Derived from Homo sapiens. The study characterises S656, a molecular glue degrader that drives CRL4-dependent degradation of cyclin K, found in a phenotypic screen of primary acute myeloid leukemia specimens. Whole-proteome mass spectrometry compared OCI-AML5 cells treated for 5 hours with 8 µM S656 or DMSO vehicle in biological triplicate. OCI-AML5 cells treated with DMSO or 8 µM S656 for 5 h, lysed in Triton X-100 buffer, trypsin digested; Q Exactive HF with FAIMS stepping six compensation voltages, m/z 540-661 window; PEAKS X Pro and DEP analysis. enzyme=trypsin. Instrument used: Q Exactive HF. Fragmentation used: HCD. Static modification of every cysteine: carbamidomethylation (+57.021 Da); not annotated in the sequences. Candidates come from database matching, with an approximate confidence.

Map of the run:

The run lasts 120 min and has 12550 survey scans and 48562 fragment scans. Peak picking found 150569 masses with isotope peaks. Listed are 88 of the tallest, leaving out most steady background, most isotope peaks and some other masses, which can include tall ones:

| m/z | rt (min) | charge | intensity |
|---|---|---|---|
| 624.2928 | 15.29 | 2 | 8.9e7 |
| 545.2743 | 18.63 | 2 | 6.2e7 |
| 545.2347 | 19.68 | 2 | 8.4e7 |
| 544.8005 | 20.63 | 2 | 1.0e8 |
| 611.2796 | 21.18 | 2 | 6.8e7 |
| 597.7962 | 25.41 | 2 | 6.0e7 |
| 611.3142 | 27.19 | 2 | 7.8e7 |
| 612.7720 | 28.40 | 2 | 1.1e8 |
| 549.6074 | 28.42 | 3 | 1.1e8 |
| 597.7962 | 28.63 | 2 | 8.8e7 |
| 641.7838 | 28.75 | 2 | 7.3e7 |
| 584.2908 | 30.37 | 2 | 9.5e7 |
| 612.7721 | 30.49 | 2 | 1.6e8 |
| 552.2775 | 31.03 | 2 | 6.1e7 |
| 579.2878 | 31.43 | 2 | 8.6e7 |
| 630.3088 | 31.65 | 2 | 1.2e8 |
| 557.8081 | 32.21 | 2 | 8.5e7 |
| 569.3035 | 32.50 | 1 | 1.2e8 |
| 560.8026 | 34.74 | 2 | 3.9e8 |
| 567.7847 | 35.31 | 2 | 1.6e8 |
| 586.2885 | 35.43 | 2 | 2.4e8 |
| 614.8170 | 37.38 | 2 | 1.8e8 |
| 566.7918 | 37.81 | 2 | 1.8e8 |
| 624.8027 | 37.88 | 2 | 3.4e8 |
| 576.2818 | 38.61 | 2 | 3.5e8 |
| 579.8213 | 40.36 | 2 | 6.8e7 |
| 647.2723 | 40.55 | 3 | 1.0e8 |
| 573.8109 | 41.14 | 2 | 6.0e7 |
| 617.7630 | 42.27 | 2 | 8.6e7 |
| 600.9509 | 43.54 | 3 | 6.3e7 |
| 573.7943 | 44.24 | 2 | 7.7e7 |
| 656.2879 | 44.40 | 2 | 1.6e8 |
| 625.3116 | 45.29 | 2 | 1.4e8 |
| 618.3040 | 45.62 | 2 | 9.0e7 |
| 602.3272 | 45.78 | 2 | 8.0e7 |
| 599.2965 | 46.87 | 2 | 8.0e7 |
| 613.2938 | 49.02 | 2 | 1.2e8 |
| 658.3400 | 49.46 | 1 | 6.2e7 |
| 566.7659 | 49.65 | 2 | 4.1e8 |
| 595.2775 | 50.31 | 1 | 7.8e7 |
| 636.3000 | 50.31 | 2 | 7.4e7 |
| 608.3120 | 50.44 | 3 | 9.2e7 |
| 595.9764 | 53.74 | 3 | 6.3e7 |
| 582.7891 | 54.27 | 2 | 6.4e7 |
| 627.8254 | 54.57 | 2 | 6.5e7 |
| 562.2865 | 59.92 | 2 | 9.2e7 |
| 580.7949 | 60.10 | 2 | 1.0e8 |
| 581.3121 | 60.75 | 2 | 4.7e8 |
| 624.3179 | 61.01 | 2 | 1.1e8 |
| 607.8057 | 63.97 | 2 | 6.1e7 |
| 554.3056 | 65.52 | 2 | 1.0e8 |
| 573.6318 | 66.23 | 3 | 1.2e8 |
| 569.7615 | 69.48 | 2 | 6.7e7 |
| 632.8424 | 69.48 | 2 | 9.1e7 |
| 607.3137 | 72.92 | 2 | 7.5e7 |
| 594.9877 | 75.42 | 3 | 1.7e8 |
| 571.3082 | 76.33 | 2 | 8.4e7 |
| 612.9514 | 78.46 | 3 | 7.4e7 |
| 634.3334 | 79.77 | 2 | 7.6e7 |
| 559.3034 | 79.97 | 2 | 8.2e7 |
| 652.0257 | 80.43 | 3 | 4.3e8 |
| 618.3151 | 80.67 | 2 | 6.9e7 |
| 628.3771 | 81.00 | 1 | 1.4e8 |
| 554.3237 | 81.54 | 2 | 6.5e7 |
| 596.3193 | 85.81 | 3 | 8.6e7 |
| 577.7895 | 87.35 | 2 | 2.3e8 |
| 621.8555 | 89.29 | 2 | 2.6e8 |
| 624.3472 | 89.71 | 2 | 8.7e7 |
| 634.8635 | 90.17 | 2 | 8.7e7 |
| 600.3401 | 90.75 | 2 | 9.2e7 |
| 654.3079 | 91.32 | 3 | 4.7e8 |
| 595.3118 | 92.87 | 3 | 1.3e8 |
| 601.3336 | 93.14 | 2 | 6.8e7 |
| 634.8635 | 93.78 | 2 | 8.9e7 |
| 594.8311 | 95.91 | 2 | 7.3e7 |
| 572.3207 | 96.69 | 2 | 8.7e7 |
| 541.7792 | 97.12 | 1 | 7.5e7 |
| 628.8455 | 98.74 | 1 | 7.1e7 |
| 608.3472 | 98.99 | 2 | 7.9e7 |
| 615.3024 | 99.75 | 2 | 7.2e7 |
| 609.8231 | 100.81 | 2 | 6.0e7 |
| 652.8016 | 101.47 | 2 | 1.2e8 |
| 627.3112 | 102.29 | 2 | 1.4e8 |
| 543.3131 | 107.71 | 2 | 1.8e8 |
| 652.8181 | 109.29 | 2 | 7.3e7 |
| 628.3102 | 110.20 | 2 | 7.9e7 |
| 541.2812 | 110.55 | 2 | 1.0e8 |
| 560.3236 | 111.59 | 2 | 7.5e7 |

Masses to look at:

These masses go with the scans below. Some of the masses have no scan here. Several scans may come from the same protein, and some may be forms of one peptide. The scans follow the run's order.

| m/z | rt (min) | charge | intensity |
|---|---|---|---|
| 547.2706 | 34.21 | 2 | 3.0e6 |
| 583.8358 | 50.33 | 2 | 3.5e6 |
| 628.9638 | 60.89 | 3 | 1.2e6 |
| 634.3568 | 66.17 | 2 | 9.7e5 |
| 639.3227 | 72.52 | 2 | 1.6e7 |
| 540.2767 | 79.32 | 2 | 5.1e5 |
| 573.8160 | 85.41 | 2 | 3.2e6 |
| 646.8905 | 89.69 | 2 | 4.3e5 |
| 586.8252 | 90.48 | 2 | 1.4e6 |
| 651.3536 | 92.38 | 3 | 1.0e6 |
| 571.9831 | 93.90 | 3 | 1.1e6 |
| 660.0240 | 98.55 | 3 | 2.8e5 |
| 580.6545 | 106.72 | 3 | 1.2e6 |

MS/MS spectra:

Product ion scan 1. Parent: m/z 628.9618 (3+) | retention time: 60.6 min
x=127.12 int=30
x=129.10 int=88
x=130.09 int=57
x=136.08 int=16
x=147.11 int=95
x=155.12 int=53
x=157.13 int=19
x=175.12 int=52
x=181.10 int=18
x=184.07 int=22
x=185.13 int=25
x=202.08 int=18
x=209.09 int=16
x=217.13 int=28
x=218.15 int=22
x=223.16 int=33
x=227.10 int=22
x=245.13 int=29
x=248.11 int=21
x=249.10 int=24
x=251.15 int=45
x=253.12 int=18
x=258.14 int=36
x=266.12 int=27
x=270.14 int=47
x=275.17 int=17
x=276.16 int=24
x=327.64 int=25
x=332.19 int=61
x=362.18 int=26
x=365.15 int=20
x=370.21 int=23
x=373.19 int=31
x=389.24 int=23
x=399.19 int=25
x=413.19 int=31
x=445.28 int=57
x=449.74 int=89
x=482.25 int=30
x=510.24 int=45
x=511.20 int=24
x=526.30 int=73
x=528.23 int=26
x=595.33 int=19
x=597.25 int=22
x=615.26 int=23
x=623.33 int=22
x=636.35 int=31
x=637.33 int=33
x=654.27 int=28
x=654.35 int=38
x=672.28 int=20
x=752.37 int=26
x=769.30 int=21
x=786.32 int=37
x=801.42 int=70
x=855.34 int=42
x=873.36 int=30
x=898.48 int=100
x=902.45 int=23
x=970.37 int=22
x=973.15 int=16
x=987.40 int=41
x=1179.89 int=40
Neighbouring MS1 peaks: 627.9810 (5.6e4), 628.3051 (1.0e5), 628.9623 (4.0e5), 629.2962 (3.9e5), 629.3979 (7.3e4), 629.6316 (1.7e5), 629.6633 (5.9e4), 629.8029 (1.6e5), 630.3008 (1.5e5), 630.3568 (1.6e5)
Leading candidate: [+26.0157]-KDEESGGGSNPFQHLEK
Confidence in the match: 0.90
From: Coatomer subunit gamma-1 (COPG1, Q9Y678)
Peak labels: y_1 +K 147.11, y_2 +E 276.16, y_3 +L 389.24, y_4 +H 526.30, y_5 +Q 654.35, y_6 +F 801.42, y_7 +P 898.48, y_7++ 449.74, b_1 +[+26.0157]-K 155.12, b_2 +D 270.14, b_3 +E 399.19, b_4 +E 528.23, b_5 +S 615.26, b_6 +G 672.28, b_7++ +G 365.15, b_8 +G 786.32, b_9 +S 873.36, b_10 +N 987.40, y_1-H2O 129.10, y_1-NH3 130.09, y_2-H2O 258.14, y_5-H2O 636.35, y_5-NH3 637.33, b_2-NH3 253.12, b_4-NH3 511.20, b_5-H2O 597.25, b_6-H2O 654.27, b_6-H2O++ 327.64, b_8-NH3 769.30, b_9-H2O 855.34, b_10-NH3 970.37, a_1 127.12, int. SN-H2O 184.07, int. SN 202.08, int. PF-CO 217.13, int. HL-CO 223.16, int. PF 245.13, int. HL 251.15, int. QH 266.12, int. PFQ 373.19, int. FQH 413.19, int. PFQH 510.24, int. PFQHL 623.33, int. PFQHLE 752.37

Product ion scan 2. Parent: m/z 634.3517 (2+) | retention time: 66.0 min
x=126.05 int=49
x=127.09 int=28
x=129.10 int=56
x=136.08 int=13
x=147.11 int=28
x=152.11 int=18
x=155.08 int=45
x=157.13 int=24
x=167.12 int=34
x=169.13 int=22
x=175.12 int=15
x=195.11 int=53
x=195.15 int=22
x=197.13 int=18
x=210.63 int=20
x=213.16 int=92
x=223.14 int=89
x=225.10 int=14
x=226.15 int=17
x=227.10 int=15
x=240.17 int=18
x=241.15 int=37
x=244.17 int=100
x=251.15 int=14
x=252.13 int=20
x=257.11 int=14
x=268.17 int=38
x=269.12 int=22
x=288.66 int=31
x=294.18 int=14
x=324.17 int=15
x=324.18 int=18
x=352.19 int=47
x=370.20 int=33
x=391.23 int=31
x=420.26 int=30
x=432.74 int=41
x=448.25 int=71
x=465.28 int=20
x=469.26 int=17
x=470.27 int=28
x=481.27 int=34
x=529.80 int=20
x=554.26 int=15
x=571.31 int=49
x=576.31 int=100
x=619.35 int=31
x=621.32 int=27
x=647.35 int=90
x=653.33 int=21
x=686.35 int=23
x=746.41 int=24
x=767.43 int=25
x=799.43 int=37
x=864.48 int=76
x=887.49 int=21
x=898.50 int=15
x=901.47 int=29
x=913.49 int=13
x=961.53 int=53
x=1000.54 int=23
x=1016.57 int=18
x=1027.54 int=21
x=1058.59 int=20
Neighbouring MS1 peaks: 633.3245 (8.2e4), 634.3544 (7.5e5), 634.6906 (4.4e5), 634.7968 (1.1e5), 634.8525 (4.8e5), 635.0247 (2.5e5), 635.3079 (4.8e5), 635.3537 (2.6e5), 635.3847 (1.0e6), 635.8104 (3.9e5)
Leading candidate: [+26.0157]-LTEVLTDSHVK
Confidence in the match: 0.70
From: Stalled ribosome sensor GCN1 (GCN1, Q92616), if the peptide is right
Peak labels: y_1 +K 147.11, y_4 +SHV 470.27, y_6 +TD 686.35, y_7 +L 799.43, y_8 +V 898.50, y_9 +E 1027.54, b_2 +[+26.0157]-LT 241.15, b_3 +E 370.20, b_4 +V 469.26, y_1-H2O 129.10, b_2-H2O 223.14, b_3-H2O 352.19, a_2 213.16, int. SHV 324.17

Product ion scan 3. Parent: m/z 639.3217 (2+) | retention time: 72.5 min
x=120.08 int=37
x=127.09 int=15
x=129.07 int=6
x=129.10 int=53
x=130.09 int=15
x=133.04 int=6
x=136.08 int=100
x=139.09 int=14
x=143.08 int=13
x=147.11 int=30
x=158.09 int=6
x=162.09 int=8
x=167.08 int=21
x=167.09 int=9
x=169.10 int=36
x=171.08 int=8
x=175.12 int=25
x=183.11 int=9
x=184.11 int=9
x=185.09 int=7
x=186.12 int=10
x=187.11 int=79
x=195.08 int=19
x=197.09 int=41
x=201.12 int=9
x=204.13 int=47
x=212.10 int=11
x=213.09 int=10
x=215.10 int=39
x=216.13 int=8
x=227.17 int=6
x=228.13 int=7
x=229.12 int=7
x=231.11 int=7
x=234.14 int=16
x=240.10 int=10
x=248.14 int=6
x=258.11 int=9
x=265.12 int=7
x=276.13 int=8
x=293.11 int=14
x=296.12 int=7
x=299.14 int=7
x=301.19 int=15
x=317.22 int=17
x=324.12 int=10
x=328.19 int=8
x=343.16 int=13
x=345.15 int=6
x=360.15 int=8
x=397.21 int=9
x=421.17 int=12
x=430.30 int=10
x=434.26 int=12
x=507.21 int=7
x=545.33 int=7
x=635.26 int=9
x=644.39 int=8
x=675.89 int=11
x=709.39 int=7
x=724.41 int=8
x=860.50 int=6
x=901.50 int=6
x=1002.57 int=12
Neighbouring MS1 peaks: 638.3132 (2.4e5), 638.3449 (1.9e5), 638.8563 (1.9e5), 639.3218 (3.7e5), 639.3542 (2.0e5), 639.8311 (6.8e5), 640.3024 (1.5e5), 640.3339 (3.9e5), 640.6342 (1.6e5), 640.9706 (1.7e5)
Leading candidate: [+26.0157]-QGEEVFQSLSK
Confidence in the match: 0.70
From: Stalled ribosome sensor GCN1 (GCN1, Q92616), if the peptide is right
Peak labels: y_1 +K 147.11, y_2 +S 234.14, y_4 +SL 434.26, y_6 +FQ 709.39, b_2 +[+26.0157]-QG 212.10, y_1-H2O 129.10, y_1-NH3 130.09, y_2-H2O 216.13, b_2-NH3 195.08, b_3-NH3 324.12, a_1 127.09, a_2 184.11, Imm-F 120.08

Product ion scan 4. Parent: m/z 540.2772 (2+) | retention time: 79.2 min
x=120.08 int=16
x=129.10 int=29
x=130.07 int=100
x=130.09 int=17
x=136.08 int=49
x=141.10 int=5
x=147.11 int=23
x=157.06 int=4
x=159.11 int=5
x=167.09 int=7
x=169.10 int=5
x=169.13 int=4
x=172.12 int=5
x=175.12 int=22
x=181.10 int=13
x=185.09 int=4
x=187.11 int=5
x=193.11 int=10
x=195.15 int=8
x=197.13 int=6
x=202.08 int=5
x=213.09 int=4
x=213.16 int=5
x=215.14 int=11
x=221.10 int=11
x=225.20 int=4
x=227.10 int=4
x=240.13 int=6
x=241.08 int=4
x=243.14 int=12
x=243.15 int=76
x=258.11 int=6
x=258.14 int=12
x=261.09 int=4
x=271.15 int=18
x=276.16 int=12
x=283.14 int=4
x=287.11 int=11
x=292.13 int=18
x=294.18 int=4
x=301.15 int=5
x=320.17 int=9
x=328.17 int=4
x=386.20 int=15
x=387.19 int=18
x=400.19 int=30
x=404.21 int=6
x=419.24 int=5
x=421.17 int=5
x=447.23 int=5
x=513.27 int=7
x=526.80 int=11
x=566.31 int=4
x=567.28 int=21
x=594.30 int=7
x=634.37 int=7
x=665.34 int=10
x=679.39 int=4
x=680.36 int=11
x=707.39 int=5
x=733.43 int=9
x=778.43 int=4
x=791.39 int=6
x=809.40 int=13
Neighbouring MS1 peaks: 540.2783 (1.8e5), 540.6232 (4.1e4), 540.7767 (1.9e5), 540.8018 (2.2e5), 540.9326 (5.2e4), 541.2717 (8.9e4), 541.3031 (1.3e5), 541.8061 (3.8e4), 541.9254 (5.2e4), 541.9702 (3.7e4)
Leading candidate: [+26.0157]-LMEIYQEK
Confidence in the match: 0.90
From: Stalled ribosome sensor GCN1 (GCN1, Q92616)
Peak labels: y_1 +K 147.11, y_2 +E 276.16, y_3 +Q 404.21, y_4 +Y 567.28, y_5 +I 680.36, y_6 +E 809.40, b_2 +[+26.0157]-LM 271.15, b_3 +E 400.19, b_4 +I 513.27, y_1-H2O 129.10, y_1-NH3 130.09, y_2-H2O 258.14, y_3-H2O 386.20, y_3-NH3 387.19, y_6-H2O 791.39, a_2 243.15, int. EI-CO 215.14, int. EI 243.14, int. QE 258.11, int. ME 261.09, int. YQ 292.13, int. YQE 421.17, Imm-Y 136.08

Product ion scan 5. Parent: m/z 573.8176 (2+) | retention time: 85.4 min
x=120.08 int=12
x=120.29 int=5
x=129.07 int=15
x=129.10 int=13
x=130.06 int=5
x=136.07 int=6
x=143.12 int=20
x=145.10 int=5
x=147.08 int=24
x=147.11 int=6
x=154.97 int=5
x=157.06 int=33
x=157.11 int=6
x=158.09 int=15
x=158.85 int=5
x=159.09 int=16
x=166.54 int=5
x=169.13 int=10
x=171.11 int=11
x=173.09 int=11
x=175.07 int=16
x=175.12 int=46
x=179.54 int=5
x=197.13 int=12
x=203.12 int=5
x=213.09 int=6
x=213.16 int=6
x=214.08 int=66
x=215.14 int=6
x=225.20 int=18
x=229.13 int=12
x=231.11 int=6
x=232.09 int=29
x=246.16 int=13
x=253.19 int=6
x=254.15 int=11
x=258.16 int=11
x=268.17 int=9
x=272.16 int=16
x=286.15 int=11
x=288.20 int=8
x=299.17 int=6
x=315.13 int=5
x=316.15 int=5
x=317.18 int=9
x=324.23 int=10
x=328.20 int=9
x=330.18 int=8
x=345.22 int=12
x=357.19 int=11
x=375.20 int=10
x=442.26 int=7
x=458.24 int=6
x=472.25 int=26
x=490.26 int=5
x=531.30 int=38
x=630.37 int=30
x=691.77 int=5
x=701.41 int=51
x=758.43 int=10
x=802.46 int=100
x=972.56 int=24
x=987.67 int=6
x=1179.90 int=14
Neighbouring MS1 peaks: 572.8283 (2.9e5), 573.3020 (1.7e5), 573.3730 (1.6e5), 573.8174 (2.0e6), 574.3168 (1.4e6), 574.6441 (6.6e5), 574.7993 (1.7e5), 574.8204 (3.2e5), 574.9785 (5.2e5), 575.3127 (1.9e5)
Leading candidate: SSGLTAVWVAR
Confidence in the match: 0.99
From: Coatomer subunit alpha (COPA, P53621)
Peak labels: y_1 +R 175.12, y_2 +A 246.16, y_3 +V 345.22, y_4 +W 531.30, y_5 +V 630.37, y_6 +A 701.41, y_7 +T 802.46, y_9 +GL 972.56, b_2 +SS 175.07, b_3 +G 232.09, y_1-H2O 157.11, y_1-NH3 158.09, y_2-NH3 229.13, y_3-NH3 328.20, b_2-H2O 157.06, b_3-H2O 214.08, a_2 147.08, int. GL-CO 143.12, int. TA-CO 145.10, int. GL 171.11, int. TA 173.09, int. LT-H2O 197.13, int. LT 215.14, int. GLT-H2O 254.15, int. VW-CO 258.16, int. GLT 272.16, int. VW 286.15, int. AVW 357.19, int. TAVW 458.24, Imm-W 159.09

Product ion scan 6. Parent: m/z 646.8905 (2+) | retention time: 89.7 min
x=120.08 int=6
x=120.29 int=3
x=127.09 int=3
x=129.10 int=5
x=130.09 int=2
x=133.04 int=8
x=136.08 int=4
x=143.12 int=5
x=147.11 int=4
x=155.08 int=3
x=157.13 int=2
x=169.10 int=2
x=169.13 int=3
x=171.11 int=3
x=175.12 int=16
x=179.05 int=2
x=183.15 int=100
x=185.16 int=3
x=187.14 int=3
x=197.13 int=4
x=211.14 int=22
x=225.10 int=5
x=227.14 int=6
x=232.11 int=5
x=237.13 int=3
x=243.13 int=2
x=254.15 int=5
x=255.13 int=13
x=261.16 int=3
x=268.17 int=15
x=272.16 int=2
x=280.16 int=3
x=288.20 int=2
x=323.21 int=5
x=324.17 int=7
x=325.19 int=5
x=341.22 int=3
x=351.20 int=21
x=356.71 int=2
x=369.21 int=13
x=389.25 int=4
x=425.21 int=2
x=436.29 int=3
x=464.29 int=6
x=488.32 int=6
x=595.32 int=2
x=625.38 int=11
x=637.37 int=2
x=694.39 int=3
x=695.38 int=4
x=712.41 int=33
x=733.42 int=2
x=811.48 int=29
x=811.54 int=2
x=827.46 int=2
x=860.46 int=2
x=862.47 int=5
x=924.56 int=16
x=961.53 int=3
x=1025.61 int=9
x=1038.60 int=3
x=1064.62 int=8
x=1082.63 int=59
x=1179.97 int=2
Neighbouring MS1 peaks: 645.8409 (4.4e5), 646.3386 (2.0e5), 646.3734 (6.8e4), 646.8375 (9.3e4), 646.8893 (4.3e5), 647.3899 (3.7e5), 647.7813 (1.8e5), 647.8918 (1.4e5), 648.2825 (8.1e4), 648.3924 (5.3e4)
Leading candidate: [+26.0157]-ALGTLVSHVTLR
Confidence in the match: 0.85
From: Stalled ribosome sensor GCN1 (GCN1, Q92616)
Peak labels: y_1 +R 175.12, y_2 +L 288.20, y_3 +T 389.25, y_4 +V 488.32, y_5 +H 625.38, y_6 +S 712.41, y_6++ 356.71, y_7 +V 811.48, y_8 +L 924.56, y_9 +T 1025.61, y_10 +G 1082.63, b_2 +[+26.0157]-AL 211.14, b_3 +G 268.17, b_4 +T 369.21, y_6-H2O 694.39, y_6-NH3 695.38, y_10-H2O 1064.62, b_4-H2O 351.20, b_5-H2O 464.29, a_2 183.15, a_4 341.22, int. LG-CO 143.12, int. LG 171.11, int. SH 225.10, int. HV 237.13, int. LGT-H2O 254.15, int. LGT 272.16, int. VSH 324.17, int. SHVT 425.21

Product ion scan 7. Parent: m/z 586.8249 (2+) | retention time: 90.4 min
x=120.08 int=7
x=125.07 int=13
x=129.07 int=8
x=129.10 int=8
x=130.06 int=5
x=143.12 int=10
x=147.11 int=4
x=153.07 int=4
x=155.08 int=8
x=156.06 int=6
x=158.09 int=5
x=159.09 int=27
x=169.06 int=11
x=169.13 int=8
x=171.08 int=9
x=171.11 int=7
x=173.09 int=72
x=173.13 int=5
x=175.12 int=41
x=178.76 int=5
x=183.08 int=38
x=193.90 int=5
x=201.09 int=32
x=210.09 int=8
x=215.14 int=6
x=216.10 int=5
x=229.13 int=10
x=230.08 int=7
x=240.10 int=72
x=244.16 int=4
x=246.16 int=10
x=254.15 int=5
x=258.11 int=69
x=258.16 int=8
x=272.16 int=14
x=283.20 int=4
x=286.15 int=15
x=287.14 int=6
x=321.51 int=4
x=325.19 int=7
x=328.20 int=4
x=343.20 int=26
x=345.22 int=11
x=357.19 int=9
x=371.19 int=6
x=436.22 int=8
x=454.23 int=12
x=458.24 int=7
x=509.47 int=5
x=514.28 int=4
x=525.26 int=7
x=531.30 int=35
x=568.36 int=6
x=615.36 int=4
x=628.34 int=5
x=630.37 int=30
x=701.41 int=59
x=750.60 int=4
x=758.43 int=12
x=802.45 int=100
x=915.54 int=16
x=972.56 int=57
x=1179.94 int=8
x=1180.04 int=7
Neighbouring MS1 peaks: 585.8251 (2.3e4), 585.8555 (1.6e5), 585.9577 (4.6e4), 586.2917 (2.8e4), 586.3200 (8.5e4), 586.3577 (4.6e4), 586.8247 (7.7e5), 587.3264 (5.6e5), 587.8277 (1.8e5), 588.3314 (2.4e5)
Against scan 5, this peptide measures about 26.01 Da heavier. The peaks in common include scan 5's y_1, y_2, y_3, y_4, y_5, y_6, y_7 and y_9. Moved by the same mass: scan 5's b_2 to 201.09, b_3 to 258.11.
Leading candidate: [+26.0157]-SSGLTAVWVAR
Confidence in the match: 0.90
From: Coatomer subunit alpha (COPA, P53621)
Peak labels: y_1 +R 175.12, y_2 +A 246.16, y_3 +V 345.22, y_4 +W 531.30, y_5 +V 630.37, y_6 +A 701.41, y_7 +T 802.45, y_8 +L 915.54, y_9 +G 972.56, b_2 +[+26.0157]-SS 201.09, b_3 +G 258.11, b_4 +L 371.19, y_1-NH3 158.09, y_2-NH3 229.13, y_3-NH3 328.20, y_4-NH3 514.28, b_2-H2O 183.08, b_3-H2O 240.10, b_5-H2O 454.23, b_6-H2O 525.26, a_2 173.09, a_4 343.20, int. GL-CO 143.12, int. GL 171.11, int. LT 215.14, int. GLT-H2O 254.15, int. VW-CO 258.16, int. GLT 272.16, int. VW 286.15, int. AVW 357.19, int. TAVW 458.24, Imm-W 159.09

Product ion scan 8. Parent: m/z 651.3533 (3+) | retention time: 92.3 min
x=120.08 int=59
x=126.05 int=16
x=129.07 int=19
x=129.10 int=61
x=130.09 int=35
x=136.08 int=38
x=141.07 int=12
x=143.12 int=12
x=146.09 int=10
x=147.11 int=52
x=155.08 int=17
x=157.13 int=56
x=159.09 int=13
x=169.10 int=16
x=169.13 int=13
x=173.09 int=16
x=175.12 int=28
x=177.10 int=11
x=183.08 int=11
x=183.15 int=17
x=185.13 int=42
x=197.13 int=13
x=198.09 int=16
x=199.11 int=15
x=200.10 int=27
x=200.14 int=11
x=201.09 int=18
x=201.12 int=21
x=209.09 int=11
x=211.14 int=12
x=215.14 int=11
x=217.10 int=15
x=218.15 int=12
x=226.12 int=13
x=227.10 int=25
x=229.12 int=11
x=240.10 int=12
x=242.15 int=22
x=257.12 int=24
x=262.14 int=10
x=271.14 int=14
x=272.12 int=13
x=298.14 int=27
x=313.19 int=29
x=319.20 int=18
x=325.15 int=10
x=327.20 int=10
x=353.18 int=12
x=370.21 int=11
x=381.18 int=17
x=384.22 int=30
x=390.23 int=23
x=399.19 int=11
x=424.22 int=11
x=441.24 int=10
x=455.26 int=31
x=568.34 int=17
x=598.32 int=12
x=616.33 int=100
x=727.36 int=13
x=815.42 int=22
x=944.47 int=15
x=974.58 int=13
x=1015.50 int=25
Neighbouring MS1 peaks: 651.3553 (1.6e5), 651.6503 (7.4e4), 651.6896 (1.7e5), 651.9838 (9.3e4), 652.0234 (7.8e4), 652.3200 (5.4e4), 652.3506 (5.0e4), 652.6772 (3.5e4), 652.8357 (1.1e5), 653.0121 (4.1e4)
Leading candidate: ALQAAIQQLAEAQPEATAK
Confidence in the match: 0.99
From: Stalled ribosome sensor GCN1 (GCN1, Q92616)
Peak labels: y_1 +K 147.11, y_2 +A 218.15, y_3 +T 319.20, y_4 +A 390.23, y_6 +PE 616.33, y_8 +AQ 815.42, y_9 +E 944.47, y_10 +A 1015.50, b_2 +AL 185.13, b_3 +Q 313.19, b_4 +A 384.22, b_5 +A 455.26, b_6 +I 568.34, y_1-H2O 129.10, y_1-NH3 130.09, y_2-H2O 200.14, y_2-NH3 201.12, y_6-H2O 598.32, y_7-NH3 727.36, a_2 157.13, int. AT-H2O 155.08, int. AT 173.09, int. AE-H2O 183.08, int. PE-CO 199.11, int. QA 200.10, int. AE 201.09, int. PE-H2O 209.09, int. QP 226.12, int. PE 227.10, int. LQ 242.15, int. QQ 257.12, int. QAA 271.14, int. AEA 272.12, int. PEA 298.14, int. IQQ 370.21, int. PEAT 399.19, int. AIQQ 441.24

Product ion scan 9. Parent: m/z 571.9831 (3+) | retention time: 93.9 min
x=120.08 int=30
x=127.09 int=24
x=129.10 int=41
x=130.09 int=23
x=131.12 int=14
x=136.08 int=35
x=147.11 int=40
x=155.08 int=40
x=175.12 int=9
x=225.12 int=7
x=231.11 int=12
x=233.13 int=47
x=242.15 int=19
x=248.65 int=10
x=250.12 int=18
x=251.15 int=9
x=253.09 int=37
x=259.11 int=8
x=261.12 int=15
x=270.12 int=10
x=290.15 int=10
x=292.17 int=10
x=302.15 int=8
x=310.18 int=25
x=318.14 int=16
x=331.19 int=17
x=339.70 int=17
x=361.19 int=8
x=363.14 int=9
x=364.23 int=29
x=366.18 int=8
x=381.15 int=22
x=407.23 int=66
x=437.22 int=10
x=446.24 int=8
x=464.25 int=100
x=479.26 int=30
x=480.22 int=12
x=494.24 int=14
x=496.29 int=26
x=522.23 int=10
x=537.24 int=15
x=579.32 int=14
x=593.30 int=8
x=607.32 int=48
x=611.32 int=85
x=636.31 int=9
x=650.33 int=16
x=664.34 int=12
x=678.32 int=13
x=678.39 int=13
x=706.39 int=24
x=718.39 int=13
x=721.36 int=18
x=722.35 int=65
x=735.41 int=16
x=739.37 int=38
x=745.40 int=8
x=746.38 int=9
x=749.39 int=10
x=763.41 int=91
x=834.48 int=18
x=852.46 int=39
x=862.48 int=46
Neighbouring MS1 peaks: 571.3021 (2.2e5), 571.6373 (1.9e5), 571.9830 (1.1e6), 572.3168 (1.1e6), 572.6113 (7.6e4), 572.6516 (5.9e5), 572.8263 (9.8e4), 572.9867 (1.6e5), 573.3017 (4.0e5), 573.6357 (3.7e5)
Leading candidate: LLHDQVGVIQFGPYK
Confidence in the match: 0.99
From: Coatomer subunit alpha (COPA, P53621)
Peak labels: y_1 +K 147.11, y_2 +Y 310.18, y_3 +P 407.23, y_4 +G 464.25, y_5 +F 611.32, y_6 +Q 739.37, y_7 +I 852.46, b_3 +LLH 364.23, b_4 +D 479.26, b_5 +Q 607.32, b_6 +V 706.39, b_7 +G 763.41, b_8 +V 862.48, y_1-H2O 129.10, y_1-NH3 130.09, y_2-H2O 292.17, y_4-H2O 446.24, y_6-NH3 722.35, b_7-H2O 745.40, b_7-NH3 746.38, a_5 579.32, a_6 678.39, a_7 735.41, a_8 834.48, int. GP-CO 127.09, int. GP 155.08, int. PY-CO 233.13, int. IQ 242.15, int. LH 251.15, int. HD 253.09, int. PY 261.12, int. FGP 302.15, int. GPY 318.14, int. LHD 366.18, int. HDQ 381.15, int. HDQV 480.22, int. LHDQ 494.24, Imm-F 120.08, Imm-Y 136.08

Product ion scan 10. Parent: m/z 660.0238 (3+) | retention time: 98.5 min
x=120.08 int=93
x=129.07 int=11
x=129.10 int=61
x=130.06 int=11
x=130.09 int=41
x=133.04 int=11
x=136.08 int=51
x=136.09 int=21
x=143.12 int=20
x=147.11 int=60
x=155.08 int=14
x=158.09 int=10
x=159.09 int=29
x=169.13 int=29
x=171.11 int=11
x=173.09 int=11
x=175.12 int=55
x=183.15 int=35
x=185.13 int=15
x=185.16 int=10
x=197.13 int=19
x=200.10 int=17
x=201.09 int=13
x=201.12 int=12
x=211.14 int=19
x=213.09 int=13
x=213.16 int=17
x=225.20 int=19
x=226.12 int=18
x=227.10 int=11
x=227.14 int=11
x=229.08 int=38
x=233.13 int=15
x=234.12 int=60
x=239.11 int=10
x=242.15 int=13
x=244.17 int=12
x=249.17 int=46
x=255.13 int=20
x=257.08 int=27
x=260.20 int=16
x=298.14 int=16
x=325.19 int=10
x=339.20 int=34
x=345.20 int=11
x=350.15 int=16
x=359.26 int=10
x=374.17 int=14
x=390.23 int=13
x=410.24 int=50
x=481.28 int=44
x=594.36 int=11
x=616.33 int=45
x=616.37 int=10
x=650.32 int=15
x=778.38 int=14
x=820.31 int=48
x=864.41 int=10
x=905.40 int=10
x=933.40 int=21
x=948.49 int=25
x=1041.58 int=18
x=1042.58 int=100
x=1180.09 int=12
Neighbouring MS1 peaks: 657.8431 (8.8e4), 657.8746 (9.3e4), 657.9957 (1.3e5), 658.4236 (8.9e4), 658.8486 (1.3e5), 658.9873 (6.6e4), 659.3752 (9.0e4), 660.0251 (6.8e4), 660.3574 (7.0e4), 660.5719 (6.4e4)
Leading candidate: [+26.0157]-ALQAAIQQLAEAQPEATAK
Confidence in the match: 0.40
From: Stalled ribosome sensor GCN1 (GCN1, Q92616), if the peptide is right
Peak labels: y_1 +K 147.11, y_4 +ATA 390.23, y_6 +PE 616.33, b_2 +[+26.0157]-AL 211.14, b_3 +Q 339.20, b_4 +A 410.24, b_5 +A 481.28, b_6 +I 594.36, y_1-H2O 129.10, y_1-NH3 130.09, y_2-NH3 201.12, a_2 183.15, int. PEA 298.14

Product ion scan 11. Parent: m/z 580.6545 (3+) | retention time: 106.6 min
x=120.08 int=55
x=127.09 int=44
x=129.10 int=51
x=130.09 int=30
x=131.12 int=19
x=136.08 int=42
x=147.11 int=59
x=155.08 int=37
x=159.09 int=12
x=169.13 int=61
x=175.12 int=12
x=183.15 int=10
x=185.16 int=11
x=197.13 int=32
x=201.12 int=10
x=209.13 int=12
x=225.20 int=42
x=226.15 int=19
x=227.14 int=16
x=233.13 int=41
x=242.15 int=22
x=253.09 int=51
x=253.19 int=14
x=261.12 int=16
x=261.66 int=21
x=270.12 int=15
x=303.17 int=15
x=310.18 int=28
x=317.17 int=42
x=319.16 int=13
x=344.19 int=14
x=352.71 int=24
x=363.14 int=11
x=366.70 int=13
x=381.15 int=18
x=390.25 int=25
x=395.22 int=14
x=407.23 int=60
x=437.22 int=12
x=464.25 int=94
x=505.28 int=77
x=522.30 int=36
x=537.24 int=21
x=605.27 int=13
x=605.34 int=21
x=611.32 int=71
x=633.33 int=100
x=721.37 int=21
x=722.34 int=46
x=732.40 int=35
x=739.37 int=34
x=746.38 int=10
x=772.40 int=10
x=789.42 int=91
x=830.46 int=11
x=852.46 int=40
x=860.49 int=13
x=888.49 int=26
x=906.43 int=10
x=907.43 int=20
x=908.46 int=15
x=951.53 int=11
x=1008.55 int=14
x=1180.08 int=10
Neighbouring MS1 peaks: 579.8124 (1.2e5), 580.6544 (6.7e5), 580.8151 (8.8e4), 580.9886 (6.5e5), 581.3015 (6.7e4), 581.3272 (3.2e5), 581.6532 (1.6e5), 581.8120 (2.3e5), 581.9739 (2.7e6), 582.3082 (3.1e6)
Relative to scan 9, this peptide measures about 26.01 Da heavier. Recurring here: scan 9's y_1, y_2, y_3, y_4, y_5, y_6 and y_7. Shifted by that mass: scan 9's b_3 to 390.25, b_4 to 505.28, b_5 to 633.33, b_6 to 732.40, b_7 to 789.42.
Leading candidate: [+26.0157]-LLHDQVGVIQFGPYK
Confidence in the match: 0.90
From: Coatomer subunit alpha (COPA, P53621)
Peak labels: y_1 +K 147.11, y_2 +Y 310.18, y_3 +P 407.23, y_4 +G 464.25, y_5 +F 611.32, y_6 +Q 739.37, y_7 +I 852.46, y_8 +V 951.53, y_9 +G 1008.55, b_2 +[+26.0157]-LL 253.19, b_3 +H 390.25, b_4 +D 505.28, b_5 +Q 633.33, b_5++ 317.17, b_6 +V 732.40, b_6++ 366.70, b_7 +G 789.42, b_7++ 395.22, b_8 +V 888.49, y_1-H2O 129.10, y_1-NH3 130.09, y_6-NH3 722.34, b_7-NH3 772.40, a_2 225.20, a_5 605.34, a_8 860.49, int. GP-CO 127.09, int. GP 155.08, int. PY-CO 233.13, int. IQ 242.15, int. HD 253.09, int. PY 261.12, int. HDQ 381.15, Imm-F 120.08, Imm-Y 136.08

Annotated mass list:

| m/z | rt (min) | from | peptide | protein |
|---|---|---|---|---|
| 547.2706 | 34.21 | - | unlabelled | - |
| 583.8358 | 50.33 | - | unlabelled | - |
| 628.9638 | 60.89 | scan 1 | [+26.0157]-KDEESGGGSNPFQHLEK | COPG1 |
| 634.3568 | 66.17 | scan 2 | [+26.0157]-LTEVLTDSHVK (uncertain) | GCN1, if the peptide is right |
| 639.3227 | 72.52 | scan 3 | [+26.0157]-QGEEVFQSLSK (uncertain) | GCN1, if the peptide is right |
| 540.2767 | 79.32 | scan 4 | [+26.0157]-LMEIYQEK | GCN1 |
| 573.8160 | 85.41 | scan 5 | SSGLTAVWVAR | COPA |
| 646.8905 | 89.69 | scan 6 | [+26.0157]-ALGTLVSHVTLR | GCN1 |
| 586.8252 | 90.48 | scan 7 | [+26.0157]-SSGLTAVWVAR | COPA |
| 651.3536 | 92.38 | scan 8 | ALQAAIQQLAEAQPEATAK | GCN1 |
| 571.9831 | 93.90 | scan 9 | LLHDQVGVIQFGPYK | COPA |
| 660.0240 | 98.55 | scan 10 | [+26.0157]-ALQAAIQQLAEAQPEATAK (only a guess) | GCN1, if the peptide is right |
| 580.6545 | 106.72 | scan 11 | [+26.0157]-LLHDQVGVIQFGPYK | COPA |

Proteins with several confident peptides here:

- Scans 4, 6 and 8: 3 peptides of Stalled ribosome sensor GCN1 (GCN1, Q92616). These scans cover residues 69-87, 915-926 and 1201-1208 of its 2671 residues. Scans 2, 3 and 10 may belong here too.
- Scans 5, 7, 9 and 11: 2 peptides of Coatomer subunit alpha (COPA, P53621). These scans cover residues 413-423 and 942-956 of its 1224 residues.